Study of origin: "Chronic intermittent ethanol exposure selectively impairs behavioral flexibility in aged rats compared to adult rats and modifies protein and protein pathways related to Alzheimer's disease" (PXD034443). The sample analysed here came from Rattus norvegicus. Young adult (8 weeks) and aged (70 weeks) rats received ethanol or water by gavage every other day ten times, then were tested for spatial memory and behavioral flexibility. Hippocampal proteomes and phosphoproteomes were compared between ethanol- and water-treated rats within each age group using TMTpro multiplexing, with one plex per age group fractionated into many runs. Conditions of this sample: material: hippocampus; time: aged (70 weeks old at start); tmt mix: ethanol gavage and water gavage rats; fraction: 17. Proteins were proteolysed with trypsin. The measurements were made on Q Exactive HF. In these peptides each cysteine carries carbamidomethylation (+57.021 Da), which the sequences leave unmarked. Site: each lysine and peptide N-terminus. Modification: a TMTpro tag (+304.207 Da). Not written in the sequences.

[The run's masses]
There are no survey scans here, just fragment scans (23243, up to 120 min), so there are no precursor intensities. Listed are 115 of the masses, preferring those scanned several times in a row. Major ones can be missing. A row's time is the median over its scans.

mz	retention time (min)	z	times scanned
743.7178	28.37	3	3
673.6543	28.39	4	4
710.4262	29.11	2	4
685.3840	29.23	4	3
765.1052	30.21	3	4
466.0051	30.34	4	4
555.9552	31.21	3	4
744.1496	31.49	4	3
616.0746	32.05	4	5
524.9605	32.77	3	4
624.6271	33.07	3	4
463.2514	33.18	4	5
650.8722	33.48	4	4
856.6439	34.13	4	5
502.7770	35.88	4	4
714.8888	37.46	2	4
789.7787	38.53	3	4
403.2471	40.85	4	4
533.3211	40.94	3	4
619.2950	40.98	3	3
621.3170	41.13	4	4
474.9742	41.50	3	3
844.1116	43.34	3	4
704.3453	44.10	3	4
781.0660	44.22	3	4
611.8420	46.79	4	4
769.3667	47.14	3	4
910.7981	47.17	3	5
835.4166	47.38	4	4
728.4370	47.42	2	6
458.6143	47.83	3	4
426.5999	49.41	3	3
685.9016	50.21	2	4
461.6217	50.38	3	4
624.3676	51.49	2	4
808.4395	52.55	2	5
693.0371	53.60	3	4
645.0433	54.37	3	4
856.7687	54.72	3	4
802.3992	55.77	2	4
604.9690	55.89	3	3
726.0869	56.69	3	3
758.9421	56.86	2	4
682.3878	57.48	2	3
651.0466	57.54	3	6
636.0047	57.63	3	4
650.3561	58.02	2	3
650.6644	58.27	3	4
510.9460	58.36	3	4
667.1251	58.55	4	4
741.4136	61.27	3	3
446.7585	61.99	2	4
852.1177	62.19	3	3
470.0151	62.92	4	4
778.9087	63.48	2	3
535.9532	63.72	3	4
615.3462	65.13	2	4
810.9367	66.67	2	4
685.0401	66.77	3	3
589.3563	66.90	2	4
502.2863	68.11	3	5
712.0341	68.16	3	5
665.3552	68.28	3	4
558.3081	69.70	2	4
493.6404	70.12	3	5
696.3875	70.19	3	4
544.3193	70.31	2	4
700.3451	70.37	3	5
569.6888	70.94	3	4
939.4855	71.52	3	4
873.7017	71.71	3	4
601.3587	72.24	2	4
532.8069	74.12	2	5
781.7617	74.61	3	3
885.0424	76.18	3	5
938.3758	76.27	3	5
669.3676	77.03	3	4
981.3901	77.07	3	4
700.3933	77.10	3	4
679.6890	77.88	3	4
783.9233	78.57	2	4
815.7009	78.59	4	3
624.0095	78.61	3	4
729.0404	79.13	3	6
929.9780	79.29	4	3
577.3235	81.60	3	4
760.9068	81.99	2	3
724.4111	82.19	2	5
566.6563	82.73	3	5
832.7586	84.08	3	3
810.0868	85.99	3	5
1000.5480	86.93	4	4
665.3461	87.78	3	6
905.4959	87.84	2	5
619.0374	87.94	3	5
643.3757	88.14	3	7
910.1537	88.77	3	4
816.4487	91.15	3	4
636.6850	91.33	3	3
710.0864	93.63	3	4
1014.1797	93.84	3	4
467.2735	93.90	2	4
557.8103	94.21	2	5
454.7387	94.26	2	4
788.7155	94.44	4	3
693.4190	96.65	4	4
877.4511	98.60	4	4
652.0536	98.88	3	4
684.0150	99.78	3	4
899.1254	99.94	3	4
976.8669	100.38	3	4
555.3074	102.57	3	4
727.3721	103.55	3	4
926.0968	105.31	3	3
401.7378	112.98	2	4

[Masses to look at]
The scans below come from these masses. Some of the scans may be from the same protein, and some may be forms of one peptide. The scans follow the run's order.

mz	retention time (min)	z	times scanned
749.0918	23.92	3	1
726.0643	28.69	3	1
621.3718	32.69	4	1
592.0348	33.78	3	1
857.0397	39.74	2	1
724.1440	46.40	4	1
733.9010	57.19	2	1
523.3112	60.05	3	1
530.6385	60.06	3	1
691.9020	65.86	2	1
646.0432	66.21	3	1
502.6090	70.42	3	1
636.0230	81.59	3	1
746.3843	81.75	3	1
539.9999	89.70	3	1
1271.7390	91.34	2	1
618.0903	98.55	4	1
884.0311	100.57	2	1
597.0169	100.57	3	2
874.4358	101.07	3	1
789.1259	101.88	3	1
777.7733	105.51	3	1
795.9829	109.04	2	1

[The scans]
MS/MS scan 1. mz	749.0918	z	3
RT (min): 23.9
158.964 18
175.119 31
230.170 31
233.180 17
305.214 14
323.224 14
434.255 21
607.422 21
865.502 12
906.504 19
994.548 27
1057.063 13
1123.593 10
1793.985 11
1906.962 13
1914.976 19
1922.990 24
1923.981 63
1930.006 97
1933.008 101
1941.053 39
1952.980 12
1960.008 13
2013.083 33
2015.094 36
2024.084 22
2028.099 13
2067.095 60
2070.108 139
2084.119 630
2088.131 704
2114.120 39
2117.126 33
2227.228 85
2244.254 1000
Shortlist: {"EQQKEEEEKR": 0.90}
Fragment annotation:
mz,ion
175.119,y1
305.214,tag ion
434.255,b1
607.422,y2
865.502,y4
906.504,y9^2
994.548,y5
1123.593,y6
1793.985,y9-18

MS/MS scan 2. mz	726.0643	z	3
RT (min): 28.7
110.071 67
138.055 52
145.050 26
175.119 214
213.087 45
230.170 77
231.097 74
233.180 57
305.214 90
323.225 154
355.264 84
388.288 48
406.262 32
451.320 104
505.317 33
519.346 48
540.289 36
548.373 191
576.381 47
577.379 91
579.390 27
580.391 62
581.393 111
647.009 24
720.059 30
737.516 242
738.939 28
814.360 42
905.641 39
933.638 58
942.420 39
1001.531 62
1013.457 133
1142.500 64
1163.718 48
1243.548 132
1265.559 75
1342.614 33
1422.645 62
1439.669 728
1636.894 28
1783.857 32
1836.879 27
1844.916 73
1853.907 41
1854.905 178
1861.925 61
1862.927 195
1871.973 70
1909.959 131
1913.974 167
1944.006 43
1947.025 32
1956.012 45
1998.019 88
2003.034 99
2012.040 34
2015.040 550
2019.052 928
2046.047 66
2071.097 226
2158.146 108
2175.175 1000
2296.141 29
Shortlist: {"KPVTEAQNCHLDR": 0.99}
Fragment annotation:
mz,ion
110.071,immonium H
175.119,y1
305.214,tag ion
540.289,y4
720.059,prec-18^3
737.516,b1
738.939,b8^2
814.360,y6
905.641,a3
933.638,b3
942.420,y7
1001.531,b12^2
1013.457,y8
1142.500,y9
1163.718,b5
1243.548,y10
1342.614,y11
1422.645,y12-17
1439.669,y12
1636.894,b9

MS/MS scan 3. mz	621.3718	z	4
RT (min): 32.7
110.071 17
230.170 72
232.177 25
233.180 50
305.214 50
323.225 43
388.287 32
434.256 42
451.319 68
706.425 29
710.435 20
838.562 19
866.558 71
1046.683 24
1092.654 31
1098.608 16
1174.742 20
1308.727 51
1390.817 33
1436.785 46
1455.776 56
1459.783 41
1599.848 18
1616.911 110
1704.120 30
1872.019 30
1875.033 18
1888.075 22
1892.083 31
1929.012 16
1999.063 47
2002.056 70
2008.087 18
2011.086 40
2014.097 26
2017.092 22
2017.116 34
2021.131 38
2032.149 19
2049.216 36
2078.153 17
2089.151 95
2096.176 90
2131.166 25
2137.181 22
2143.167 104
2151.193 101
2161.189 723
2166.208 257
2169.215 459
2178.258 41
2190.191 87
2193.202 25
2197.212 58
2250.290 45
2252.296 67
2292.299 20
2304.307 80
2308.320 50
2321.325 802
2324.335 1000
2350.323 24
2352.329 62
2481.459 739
Shortlist: {"EKPESEQYKK": 0.90}
Fragment annotation:
mz,ion
305.214,tag ion
434.256,b1
451.319,y1
838.562,a2
866.558,b2
1046.683,y3
1092.654,b4
1174.742,y4
1308.727,b6
1390.817,y6
1436.785,b7
1599.848,b8
1616.911,y8
2032.149,b9
2049.216,y9

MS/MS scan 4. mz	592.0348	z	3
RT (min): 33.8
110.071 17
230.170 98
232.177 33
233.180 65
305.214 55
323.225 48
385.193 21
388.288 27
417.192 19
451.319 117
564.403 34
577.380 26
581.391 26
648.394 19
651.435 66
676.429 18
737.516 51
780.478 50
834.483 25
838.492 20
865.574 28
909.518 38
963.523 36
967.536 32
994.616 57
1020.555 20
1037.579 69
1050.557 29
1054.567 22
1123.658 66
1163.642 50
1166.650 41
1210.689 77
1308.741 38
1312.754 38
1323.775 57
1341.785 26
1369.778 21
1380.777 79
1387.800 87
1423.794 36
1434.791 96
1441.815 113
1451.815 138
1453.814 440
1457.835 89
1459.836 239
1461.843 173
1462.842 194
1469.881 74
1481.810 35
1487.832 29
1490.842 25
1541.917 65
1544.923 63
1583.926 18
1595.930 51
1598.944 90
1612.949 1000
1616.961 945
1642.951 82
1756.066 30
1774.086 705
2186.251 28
Shortlist: {"KQEESLK": 0.90}
Fragment annotation:
mz,ion
305.214,tag ion
451.319,y1
564.403,y2
651.435,y3
737.516,b1
780.478,y4
865.574,b2
909.518,y5
994.616,b3
1020.555,y6-17
1037.579,y6
1123.658,b4
1210.689,b5
1323.775,b6
1774.086,prec

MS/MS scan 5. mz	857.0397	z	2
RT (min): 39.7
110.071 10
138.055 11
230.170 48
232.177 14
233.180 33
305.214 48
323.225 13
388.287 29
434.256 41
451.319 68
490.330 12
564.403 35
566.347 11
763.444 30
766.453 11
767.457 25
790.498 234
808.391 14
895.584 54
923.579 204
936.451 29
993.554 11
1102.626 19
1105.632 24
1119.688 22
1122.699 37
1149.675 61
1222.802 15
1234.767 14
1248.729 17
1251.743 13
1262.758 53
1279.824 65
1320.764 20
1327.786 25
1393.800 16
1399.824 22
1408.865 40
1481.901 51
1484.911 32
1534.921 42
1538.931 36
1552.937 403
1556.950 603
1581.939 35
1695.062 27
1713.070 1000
Shortlist: {"EGKPELK": 0.99}
Fragment annotation:
mz,ion
305.214,tag ion
434.256,b1
451.319,y1
564.403,y2
790.498,y4
895.584,a3
923.579,b3
1149.675,b5
1222.802,y5
1234.767,a6
1262.758,b6
1279.824,y6
1713.070,prec

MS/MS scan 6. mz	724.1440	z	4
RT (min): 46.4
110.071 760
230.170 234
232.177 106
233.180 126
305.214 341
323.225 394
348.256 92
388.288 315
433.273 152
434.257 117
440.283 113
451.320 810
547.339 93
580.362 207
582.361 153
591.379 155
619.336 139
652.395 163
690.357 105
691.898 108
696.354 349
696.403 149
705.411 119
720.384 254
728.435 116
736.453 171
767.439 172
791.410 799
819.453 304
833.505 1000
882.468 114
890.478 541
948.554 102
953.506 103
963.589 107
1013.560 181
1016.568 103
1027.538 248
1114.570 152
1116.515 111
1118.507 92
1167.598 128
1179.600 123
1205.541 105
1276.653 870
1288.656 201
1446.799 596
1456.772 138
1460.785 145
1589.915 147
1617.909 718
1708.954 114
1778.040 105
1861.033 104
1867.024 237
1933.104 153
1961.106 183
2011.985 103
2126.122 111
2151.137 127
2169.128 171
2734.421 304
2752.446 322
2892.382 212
Shortlist: {"ELEDVHSAKPPEADANMK": 0.99}
Fragment annotation:
mz,ion
110.071,immonium H
305.214,tag ion
434.257,b1
451.320,y1
547.339,b2
582.361,y2
591.379,int. SAK
696.403,y3
728.435,int. HSAK
767.439,y4
791.410,b4
882.468,y5
890.478,b5
953.506,y6
1027.538,b6
1114.570,b7
1167.598,b8-18
1179.600,y8
1276.653,y9
1589.915,a9
1617.909,b9
1708.954,y10
1867.024,y12

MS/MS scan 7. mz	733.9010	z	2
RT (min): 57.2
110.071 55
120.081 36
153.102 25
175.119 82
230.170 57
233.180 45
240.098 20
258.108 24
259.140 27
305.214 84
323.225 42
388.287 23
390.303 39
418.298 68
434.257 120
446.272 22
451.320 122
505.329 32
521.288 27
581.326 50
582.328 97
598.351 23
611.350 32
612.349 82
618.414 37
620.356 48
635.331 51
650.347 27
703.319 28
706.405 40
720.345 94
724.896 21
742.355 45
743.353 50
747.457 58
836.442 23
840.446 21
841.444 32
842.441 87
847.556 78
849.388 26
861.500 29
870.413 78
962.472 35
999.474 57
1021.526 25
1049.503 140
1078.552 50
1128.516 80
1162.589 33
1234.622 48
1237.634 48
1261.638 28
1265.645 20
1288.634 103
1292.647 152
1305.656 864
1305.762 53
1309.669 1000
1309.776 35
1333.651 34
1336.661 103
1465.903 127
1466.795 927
Shortlist: {"LSLENCGLTR": 0.90}
Fragment annotation:
mz,ion
175.119,y1
259.140,y2-17
305.214,tag ion
390.303,a1
418.298,b1
446.272,y4
505.329,b2
618.414,b3
703.319,y6-17
720.345,y6
724.896,prec-18^2
747.457,b4
849.388,y7
861.500,b5
962.472,y8
1021.526,b6
1049.503,y9
1078.552,b7
1466.795,prec

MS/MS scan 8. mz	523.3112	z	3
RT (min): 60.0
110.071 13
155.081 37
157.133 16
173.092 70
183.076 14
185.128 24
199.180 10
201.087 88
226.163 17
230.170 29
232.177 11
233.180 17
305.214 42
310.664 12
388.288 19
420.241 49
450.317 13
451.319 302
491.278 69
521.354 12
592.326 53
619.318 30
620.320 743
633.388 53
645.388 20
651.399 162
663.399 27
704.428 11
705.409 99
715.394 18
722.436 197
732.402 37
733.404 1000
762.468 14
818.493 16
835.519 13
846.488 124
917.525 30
Shortlist: {"DAELIAEAK": 0.99}
Fragment annotation:
mz,ion
157.133,int. IA-28
173.092,int. AE-28
183.076,int. AE-18
185.128,int. IA
201.087,int. AE
226.163,y1^2
305.214,tag ion
420.241,b1
451.319,y1
491.278,b2
592.326,a3
620.320,b3
633.388,y3-18
651.399,y3
704.428,y4-18
705.409,y4-17
715.394,b4-18
722.436,y4
733.404,b4
818.493,y5-17
835.519,y5
846.488,b5
917.525,b6

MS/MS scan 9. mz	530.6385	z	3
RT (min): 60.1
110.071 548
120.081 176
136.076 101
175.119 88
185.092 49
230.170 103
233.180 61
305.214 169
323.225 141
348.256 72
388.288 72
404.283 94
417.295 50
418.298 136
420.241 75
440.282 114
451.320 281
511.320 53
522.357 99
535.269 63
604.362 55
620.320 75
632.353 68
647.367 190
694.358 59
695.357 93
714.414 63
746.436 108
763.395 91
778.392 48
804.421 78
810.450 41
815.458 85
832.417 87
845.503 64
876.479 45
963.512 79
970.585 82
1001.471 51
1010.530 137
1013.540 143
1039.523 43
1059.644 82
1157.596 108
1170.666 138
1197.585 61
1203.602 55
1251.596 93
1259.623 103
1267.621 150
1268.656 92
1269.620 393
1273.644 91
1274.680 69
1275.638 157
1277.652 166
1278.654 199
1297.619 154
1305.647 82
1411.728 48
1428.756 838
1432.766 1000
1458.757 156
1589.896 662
Shortlist: {"DAELIAEAK with a sodium ion in place of a proton (+21.982 Da); the site is not settled": 0.20, "LNDYSIEK": 0.15}
Fragment annotation, taking the likeliest candidate:
mz,ion
305.214,tag ion
420.241,b1
451.320,y1
522.357,y2
620.320,b3
970.585,y6
1170.666,y8
1589.896,prec

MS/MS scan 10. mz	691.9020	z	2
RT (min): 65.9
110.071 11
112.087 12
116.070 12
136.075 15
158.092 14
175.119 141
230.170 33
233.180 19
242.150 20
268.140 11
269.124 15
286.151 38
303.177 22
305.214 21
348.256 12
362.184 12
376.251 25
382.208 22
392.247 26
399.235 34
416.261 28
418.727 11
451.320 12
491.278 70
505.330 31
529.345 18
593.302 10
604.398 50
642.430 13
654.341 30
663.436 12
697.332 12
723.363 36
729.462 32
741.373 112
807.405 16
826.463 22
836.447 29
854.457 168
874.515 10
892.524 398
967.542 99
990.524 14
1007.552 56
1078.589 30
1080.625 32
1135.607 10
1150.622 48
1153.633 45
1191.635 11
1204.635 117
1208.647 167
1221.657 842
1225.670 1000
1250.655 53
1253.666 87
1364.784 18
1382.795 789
Shortlist: {"ADYSLILQR": 0.99}
Fragment annotation:
mz,ion
112.087,immonium R-17
136.075,immonium Y
158.092,y1-17
175.119,y1
286.151,y2-17
303.177,y2
305.214,tag ion
348.256,a1
376.251,b1
399.235,y3-17
416.261,y3
491.278,b2
529.345,y4
642.430,y5
654.341,b3
723.363,b4-18
729.462,y6
741.373,b4
826.463,a5
836.447,b5-18
854.457,b5
874.515,y7-18
892.524,y7
967.542,b6
990.524,y8-17
1007.552,y8
1080.625,b7
1382.795,prec

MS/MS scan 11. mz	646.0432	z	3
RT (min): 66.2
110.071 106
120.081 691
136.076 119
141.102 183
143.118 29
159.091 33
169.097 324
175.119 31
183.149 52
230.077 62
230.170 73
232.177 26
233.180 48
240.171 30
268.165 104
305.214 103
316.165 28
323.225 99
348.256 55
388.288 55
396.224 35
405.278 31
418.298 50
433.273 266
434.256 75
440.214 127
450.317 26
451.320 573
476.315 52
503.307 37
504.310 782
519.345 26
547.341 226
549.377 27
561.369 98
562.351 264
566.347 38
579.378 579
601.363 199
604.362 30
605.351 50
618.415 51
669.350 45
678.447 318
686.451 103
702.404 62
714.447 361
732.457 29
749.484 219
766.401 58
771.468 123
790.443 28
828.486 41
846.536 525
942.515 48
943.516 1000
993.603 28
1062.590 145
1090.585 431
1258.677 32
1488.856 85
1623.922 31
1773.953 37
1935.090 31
Shortlist: {"QAPIGGDFPAVQK": 0.99}
Fragment annotation:
mz,ion
120.081,immonium F
141.102,int. AP-28
169.097,int. AP
230.077,int. GGD
268.165,int. PIG
305.214,tag ion
316.165,int. FPA
396.224,int. PAVQ
405.278,a1
433.273,b1
440.214,int. PIGGD
451.320,y1
476.315,a2
504.310,b2
561.369,y2-18
562.351,y2-17
579.378,y2
601.363,b3
678.447,y3
686.451,a4
714.447,b4
732.457,y4-17
749.484,y4
771.468,b5
828.486,b6
846.536,y5
943.516,b7
993.603,y6
1062.590,a8
1090.585,b8
1258.677,b10

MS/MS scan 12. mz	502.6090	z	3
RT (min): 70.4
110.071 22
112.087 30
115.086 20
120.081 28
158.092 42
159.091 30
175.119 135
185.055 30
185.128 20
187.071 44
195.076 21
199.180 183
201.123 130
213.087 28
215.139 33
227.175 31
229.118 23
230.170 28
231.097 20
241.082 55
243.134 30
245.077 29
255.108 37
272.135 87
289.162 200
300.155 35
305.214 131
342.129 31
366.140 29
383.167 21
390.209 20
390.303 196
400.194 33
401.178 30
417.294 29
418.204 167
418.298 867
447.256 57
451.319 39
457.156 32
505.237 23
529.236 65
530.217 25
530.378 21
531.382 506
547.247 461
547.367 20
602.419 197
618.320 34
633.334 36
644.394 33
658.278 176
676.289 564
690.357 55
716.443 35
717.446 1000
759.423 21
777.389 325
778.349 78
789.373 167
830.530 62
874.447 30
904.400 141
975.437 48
Shortlist: {"ILADLEEENR": 0.99}
Fragment annotation:
mz,ion
112.087,immonium R-17
158.092,y1-17
175.119,y1
185.128,int. LA
187.071,int. AD
201.123,int. DL-28
215.139,int. LE-28
229.118,int. DL
243.134,int. LE
272.135,y2-17
289.162,y2
300.155,int. LAD
305.214,tag ion
390.303,a1
400.194,y3-18
401.178,y3-17
418.204,y3
418.298,b1
529.236,y4-18
530.217,y4-17
531.382,b2
547.247,y4
602.419,b3
658.278,y5-18
676.289,y5
717.446,b4
789.373,y6
830.530,b5
904.400,y7
975.437,y8

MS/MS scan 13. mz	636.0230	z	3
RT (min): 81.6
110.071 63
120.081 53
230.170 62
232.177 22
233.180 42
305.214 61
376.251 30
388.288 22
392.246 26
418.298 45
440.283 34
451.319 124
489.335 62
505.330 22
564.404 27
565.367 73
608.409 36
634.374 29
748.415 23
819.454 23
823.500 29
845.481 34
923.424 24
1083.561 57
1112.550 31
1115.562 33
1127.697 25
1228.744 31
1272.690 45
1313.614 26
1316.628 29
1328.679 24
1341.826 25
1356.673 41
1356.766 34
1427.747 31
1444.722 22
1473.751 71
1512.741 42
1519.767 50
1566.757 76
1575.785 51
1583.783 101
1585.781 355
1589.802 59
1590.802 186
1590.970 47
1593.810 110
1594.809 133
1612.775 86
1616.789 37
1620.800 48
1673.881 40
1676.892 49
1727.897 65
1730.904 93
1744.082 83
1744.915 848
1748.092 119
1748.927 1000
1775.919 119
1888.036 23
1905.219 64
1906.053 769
Shortlist: {"SLENAIEWSVK with a sodium ion in place of a proton (+21.982 Da) (unlocalised)": 0.40}
Fragment annotation:
mz,ion
305.214,tag ion
392.246,b1
451.319,y1
505.330,b2
634.374,b3
748.415,b4
819.454,b5
823.500,y4
1083.561,b7
1272.690,y8
1328.679,a9
1356.673,b9
1906.053,prec

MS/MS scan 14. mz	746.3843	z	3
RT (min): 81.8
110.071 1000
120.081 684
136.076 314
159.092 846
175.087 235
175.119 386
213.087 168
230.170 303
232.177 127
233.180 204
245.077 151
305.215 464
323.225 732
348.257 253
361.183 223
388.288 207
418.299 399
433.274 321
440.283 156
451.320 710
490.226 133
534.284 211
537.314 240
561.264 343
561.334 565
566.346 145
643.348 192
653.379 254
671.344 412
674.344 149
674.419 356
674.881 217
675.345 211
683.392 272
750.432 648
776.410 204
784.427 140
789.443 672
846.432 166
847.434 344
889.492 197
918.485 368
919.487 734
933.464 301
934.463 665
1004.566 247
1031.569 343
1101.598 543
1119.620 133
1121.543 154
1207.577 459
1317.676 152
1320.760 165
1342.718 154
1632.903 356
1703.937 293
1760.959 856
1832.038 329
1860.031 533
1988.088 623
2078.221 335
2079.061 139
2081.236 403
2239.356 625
Shortlist: {"QQLDELSWSTALAEGER": 0.99}
Fragment annotation:
mz,ion
159.092,immonium W
175.119,y1
305.215,tag ion
361.183,y3
433.274,b1
490.226,y4
561.264,y5
561.334,b2
674.344,y6
674.419,b3
789.443,b4
846.432,y8
918.485,b5
933.464,y9
1031.569,b6
Probable co-eluting peptide: DNHLLGTFDLTGIPPAPR (3+, m/z 746.75): b2 534.284, y5 537.314, b3 671.344, b4 784.427, b9 1317.676

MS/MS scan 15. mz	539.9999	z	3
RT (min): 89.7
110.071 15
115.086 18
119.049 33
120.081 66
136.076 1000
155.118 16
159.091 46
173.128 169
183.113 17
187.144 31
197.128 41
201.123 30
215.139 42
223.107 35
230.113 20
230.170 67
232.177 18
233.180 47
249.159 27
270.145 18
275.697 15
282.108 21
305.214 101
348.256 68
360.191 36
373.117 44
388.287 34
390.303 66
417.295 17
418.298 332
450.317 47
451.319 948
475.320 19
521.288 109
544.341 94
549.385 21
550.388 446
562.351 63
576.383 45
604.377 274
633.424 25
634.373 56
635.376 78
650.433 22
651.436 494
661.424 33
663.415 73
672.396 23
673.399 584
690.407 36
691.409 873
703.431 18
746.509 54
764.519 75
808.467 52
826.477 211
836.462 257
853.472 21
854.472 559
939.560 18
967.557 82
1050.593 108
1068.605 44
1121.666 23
Shortlist: {"LWSYLTVK": 0.99}
Fragment annotation:
mz,ion
136.076,immonium Y
159.091,immonium W
173.128,int. TV-28
183.113,int. TV-18
187.144,int. LT-28
197.128,int. LT-18
201.123,int. TV
215.139,int. LT
275.697,y2^2
305.214,tag ion
390.303,a1
418.298,b1
451.319,y1
550.388,y2
576.383,a2
604.377,b2
633.424,y3-18
651.436,y3
663.415,a3
673.399,b3-18
691.409,b3
746.509,y4-18
764.519,y4
826.477,a4
836.462,b4-18
854.472,b4
939.560,a5
967.557,b5
1050.593,b6-18
1068.605,b6

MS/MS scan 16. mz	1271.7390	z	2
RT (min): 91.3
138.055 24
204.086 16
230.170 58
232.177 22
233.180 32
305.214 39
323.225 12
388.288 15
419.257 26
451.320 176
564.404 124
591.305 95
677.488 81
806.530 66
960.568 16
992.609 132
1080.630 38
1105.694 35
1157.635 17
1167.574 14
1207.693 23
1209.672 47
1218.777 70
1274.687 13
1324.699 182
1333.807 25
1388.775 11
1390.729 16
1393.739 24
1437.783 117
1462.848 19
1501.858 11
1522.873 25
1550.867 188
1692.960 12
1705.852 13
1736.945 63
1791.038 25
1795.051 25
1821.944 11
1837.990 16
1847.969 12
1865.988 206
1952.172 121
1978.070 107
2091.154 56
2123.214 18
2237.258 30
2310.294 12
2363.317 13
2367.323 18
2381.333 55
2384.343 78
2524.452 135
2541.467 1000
Shortlist: {"NGDGKEDLIWEILK": 0.99}
Fragment annotation:
mz,ion
305.214,tag ion
419.257,b1
451.320,y1
564.404,y2
591.305,b3
677.488,y3
806.530,y4
992.609,y5
1080.630,b5
1105.694,y6
1209.672,b6
1218.777,y7
1324.699,b7
1333.807,y8
1437.783,b8
1462.848,y9
1522.873,a9
1550.867,b9
1736.945,b10
1837.990,a11
1847.969,b11-18
1865.988,b11
1952.172,y11

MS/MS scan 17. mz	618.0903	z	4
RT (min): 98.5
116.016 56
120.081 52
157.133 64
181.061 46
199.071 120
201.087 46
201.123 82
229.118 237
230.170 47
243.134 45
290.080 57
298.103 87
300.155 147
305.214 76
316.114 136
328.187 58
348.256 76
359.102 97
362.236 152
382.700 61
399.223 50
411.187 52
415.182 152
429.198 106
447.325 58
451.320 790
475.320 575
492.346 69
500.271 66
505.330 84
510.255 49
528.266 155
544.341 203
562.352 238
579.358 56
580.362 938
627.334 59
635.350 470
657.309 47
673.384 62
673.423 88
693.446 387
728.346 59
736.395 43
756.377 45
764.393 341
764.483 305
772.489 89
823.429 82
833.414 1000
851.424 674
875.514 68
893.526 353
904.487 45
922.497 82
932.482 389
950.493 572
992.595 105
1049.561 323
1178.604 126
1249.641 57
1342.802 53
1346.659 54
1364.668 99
Shortlist: {"GLCESVVEADLVEALEK": 0.99}
Fragment annotation:
mz,ion
201.087,int. EA
201.123,int. VE-28
229.118,int. VE
243.134,int. LE
290.080,int. CE
298.103,int. EAD-18
300.155,int. VEA
305.214,tag ion
316.114,int. EAD
328.187,int. VVE
362.236,b1
399.223,int. VVEA
415.182,int. VEAD
429.198,int. EADL
447.325,a2
451.320,y1
475.320,b2
544.341,y7-18^2
562.352,y2-18
580.362,y2
635.350,b3
693.446,y3
736.395,a4
764.393,b4
764.483,y4
823.429,a5
833.414,b5-18
851.424,b5
875.514,y5-18
893.526,y5
922.497,a6
932.482,b6-18
950.493,b6
992.595,y6
1049.561,b7
1178.604,b8
1249.641,b9
1346.659,b10-18
1364.668,b10

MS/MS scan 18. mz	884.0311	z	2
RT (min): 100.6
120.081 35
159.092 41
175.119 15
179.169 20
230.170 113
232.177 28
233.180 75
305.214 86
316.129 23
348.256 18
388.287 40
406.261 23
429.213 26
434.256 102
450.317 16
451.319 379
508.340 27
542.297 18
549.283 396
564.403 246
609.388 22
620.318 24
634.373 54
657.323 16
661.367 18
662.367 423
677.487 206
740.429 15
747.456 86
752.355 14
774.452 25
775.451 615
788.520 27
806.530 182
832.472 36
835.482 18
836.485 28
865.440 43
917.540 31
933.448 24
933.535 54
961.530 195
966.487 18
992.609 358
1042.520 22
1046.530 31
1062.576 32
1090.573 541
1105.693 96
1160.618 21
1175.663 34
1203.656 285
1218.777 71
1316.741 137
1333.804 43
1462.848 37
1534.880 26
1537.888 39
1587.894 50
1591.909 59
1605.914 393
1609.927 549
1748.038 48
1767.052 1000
Against scan 16, this peptide measures about 775.42 Da lighter. Recurring here: scan 16's y1, y2, y3, y4, y5, y6, y7 and y8. Shifted by that mass: scan 16's b6 to 434.256 (b1 here), b7 to 549.283 (b2 here), b8 to 662.367 (b3 here), b9 to 775.451 (b4 here), b10 to 961.530 (b5 here).
Shortlist: {"EDLIWEILK": 0.99}
Fragment annotation:
mz,ion
159.092,immonium W
305.214,tag ion
316.129,int. WE
406.261,a1
429.213,int. IWE
434.256,b1
451.319,y1
542.297,int. LIWE
549.283,b2
564.403,y2
634.373,a3
662.367,b3
677.487,y3
747.456,a4
775.451,b4
788.520,y4-18
806.530,y4
933.535,a5
961.530,b5
992.609,y5
1062.576,a6
1090.573,b6
1105.693,y6
1175.663,a7
1203.656,b7
1218.777,y7
1316.741,b8
1333.804,y8
1767.052,prec
Probable co-eluting peptide: ADCTITM[+15.9949]ADSDLLALMTGK (3+, m/z 884.46): y2 508.340, y3 609.388, y4 740.429, b4 752.355, b5 865.440, b6 966.487

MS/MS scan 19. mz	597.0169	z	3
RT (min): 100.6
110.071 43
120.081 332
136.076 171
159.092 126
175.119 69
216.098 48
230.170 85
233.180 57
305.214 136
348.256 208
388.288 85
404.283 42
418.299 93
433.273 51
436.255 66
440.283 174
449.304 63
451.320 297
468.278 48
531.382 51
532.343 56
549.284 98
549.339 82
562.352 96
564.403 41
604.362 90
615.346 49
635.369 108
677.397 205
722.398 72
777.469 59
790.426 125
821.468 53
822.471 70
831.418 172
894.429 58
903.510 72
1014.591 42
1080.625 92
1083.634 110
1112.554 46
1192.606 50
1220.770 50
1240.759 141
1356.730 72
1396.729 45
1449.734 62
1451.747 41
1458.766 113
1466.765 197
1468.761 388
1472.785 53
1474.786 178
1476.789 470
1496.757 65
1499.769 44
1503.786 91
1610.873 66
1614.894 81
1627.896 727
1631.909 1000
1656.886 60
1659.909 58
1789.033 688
Shortlist: {"EDLIWEILK with a sodium ion in place of a proton (+21.982 Da) (unlocalised)": 0.40}
Fragment annotation:
mz,ion
159.092,immonium W
305.214,tag ion
451.320,y1
549.284,b2
564.403,y2
1014.591,y5
1112.554,b6
1240.759,y7
1789.033,prec

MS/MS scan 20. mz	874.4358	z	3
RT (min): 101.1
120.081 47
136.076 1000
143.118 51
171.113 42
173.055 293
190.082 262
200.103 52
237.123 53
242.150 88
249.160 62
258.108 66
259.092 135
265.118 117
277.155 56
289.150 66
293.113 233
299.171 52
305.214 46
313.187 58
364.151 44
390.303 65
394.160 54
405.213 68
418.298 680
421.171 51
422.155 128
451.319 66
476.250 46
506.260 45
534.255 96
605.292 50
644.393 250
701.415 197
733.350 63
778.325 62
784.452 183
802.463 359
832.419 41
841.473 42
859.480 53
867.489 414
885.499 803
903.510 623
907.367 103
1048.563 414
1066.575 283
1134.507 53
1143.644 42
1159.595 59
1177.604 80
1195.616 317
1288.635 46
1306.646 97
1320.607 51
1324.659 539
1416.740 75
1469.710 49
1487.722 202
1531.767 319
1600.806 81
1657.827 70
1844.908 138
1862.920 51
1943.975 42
Shortlist: {"LPEGTTYEEYLGAEYLQAVGN": 0.99}
Fragment annotation:
mz,ion
136.076,immonium Y
143.118,int. LG-28
171.113,int. LG
173.055,y2-17
190.082,y2
200.103,int. QA
237.123,int. TY-28
242.150,int. LQ
249.160,int. YL-28
258.108,int. GAE
259.092,int. EE
265.118,int. TY
277.155,int. YL
289.150,y3
293.113,int. YE
299.171,int. QAV
305.214,tag ion
313.187,int. LQA
364.151,int. AEY
390.303,a1
394.160,int. TYE
405.213,int. YLQ
418.298,b1
421.171,int. GAEY
422.155,int. YEE
476.250,int. YLQA
534.255,int. EYLQ
644.393,b3
701.415,b4
784.452,b5-18
802.463,b5
885.499,b6-18
903.510,b6
1048.563,b7-18
1066.575,b7
1177.604,b8-18
1195.616,b8
1306.646,b9-18
1324.659,b9
1469.710,b10-18
1487.722,b10
1600.806,b11
1657.827,b12

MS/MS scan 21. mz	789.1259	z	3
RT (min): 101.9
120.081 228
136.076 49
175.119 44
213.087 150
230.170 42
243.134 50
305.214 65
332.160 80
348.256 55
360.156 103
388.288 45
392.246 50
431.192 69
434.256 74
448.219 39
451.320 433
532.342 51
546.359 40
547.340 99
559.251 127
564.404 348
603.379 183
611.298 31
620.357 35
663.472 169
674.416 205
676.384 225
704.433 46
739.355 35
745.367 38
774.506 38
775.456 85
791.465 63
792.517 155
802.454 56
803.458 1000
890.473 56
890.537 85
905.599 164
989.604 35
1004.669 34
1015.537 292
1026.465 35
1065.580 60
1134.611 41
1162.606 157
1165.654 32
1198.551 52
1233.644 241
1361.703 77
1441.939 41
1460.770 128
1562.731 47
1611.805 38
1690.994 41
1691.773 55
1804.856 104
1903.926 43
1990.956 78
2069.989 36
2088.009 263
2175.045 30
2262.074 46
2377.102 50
Shortlist: {"NLAAEPDFAQVLEVLK": 0.99}
Fragment annotation:
mz,ion
120.081,immonium F
213.087,int. PD
243.134,int. LE
305.214,tag ion
360.156,int. PDF
431.192,int. PDFA
451.320,y1
532.342,b2
559.251,int. PDFAQ
564.404,y2
603.379,b3
663.472,y3
674.416,b4
774.506,y4-18
792.517,y4
803.458,b5
905.599,y5
1004.669,y6
1015.537,b7
1134.611,a8
1162.606,b8
1233.644,b9
1361.703,b10
1460.770,b11

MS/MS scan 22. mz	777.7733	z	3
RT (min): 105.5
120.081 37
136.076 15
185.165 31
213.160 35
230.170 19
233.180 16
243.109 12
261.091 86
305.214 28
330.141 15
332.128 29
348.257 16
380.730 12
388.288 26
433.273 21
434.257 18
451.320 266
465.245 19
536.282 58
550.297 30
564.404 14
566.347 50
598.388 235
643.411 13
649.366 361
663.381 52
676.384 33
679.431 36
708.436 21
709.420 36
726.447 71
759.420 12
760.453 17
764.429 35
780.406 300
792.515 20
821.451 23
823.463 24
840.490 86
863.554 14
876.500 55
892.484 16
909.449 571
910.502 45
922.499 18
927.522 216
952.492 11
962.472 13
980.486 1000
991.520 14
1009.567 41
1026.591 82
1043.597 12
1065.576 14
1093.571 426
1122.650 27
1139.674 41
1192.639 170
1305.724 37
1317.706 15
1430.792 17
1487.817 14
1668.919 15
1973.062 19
Shortlist: {"CALMEALVLVSNQFK": 0.99}
Fragment annotation:
mz,ion
120.081,immonium F
185.165,int. LV-28
213.160,int. LV
243.109,int. NQ
261.091,int. ME
305.214,tag ion
330.141,int. SNQ
332.128,int. MEA
451.320,y1
465.245,b1
536.282,b2
598.388,y2
649.366,b3
708.436,y3-18
709.420,y3-17
726.447,y3
780.406,b4
823.463,y4-17
840.490,y4
909.449,b5
910.502,y5-17
927.522,y5
952.492,a6
962.472,b6-18
980.486,b6
1009.567,y6-17
1026.591,y6
1065.576,a7
1093.571,b7
1122.650,y7-17
1139.674,y7
1192.639,b8
1305.724,b9

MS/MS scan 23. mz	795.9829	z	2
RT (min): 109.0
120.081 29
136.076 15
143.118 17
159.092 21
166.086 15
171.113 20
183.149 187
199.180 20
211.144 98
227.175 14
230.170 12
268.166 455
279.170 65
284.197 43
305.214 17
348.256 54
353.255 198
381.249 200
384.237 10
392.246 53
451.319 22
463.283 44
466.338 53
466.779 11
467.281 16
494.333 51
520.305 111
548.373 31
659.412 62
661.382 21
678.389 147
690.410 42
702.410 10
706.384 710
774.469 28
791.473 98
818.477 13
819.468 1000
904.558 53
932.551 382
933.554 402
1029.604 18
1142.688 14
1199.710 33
Shortlist: {"SAGWIIPIGLLF": 0.99}
Fragment annotation:
mz,ion
120.081,immonium F
143.118,int. IG-28
159.092,immonium W
166.086,y1
171.113,int. IG
183.149,int. IP-28
199.180,int. II-28
211.144,int. IP
227.175,int. II
268.166,int. PIG
279.170,y2
284.197,int. IGL
305.214,tag ion
381.249,int. IPIG
392.246,b1
463.283,b2
494.333,int. PIGLL
520.305,b3
659.412,y6
678.389,a4
706.384,b4
791.473,a5
819.468,b5
904.558,a6
932.551,b6
933.554,b6 iso1
1029.604,b7
1142.688,b8
1199.710,b9

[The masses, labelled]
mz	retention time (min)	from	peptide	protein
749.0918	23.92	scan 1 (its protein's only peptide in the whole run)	EQQKEEEEKR	Mospd1 (rests on one peptide)
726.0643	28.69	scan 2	KPVTEAQNCHLDR	a variant or close relative of Tf
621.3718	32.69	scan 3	EKPESEQYKK	Agap2
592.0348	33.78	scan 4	KQEESLK	Dmd (or a close relative)
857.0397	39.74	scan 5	EGKPELK	Fnbp1
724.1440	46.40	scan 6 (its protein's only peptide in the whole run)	ELEDVHSAKPPEADANMK	Elp4 (rests on one peptide)
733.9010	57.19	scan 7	LSLENCGLTR	Itih5
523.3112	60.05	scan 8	DAELIAEAK	Dmd
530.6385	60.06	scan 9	DAELIAEAK with a sodium ion in place of a proton (+21.982 Da) (unlocalised) (only a guess)	Dmd, if the peptide is right
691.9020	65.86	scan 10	ADYSLILQR	Fnbp1
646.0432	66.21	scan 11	QAPIGGDFPAVQK	Dmd
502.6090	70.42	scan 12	ILADLEEENR	Dmd
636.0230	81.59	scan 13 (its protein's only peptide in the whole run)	SLENAIEWSVK and a sodium ion in place of a proton (+21.982 Da), position not fixed by the fragments (only a guess)	Ppme1, if the peptide is right (rests on one peptide)
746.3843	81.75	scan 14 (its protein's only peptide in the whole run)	QQLDELSWSTALAEGER	Synm (rests on one peptide)
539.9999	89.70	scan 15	LWSYLTVK	Itih5
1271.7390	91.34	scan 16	NGDGKEDLIWEILK	Tf
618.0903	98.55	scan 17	GLCESVVEADLVEALEK	Hnrnpll
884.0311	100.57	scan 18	EDLIWEILK	Tf
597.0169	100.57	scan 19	EDLIWEILK, carrying a sodium ion in place of a proton (+21.982 Da) at an undetermined site (only a guess)	Tf, if the peptide is right
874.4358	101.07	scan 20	LPEGTTYEEYLGAEYLQAVGN	Tf
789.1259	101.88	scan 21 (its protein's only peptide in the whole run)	NLAAEPDFAQVLEVLK	Sgsh (rests on one peptide)
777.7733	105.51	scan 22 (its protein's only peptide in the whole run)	CALMEALVLVSNQFK	Xpo5 (rests on one peptide)
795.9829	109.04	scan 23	SAGWIIPIGLLF	Tf

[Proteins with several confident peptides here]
- Scans 2, 16, 18, 20 and 23: 5 peptides of Serotransferrin (Tf, P12346) or of its close relatives. Scan 19 may belong here too.
- Scans 4, 8, 11 and 12: 4 peptides of Dystrophin (Dmd, P11530). These scans cover residues 2034-2040, 2823-2835, 3501-3510 and 3547-3555 of its 3677 residues. 1 of the peptides could also come from a close relative. Scan 9 may belong here too.
- Scans 5 and 10: 2 peptides of Formin-binding protein 1 (Fnbp1, Q8R511). These scans cover residues 188-196 and 305-311 of its 616 residues.
- Scans 7 and 15: 2 peptides of Inter-alpha-trypsin inhibitor heavy chain 5 (Itih5, M0RAR2). These scans cover residues 494-503 and 620-627 of its 997 residues.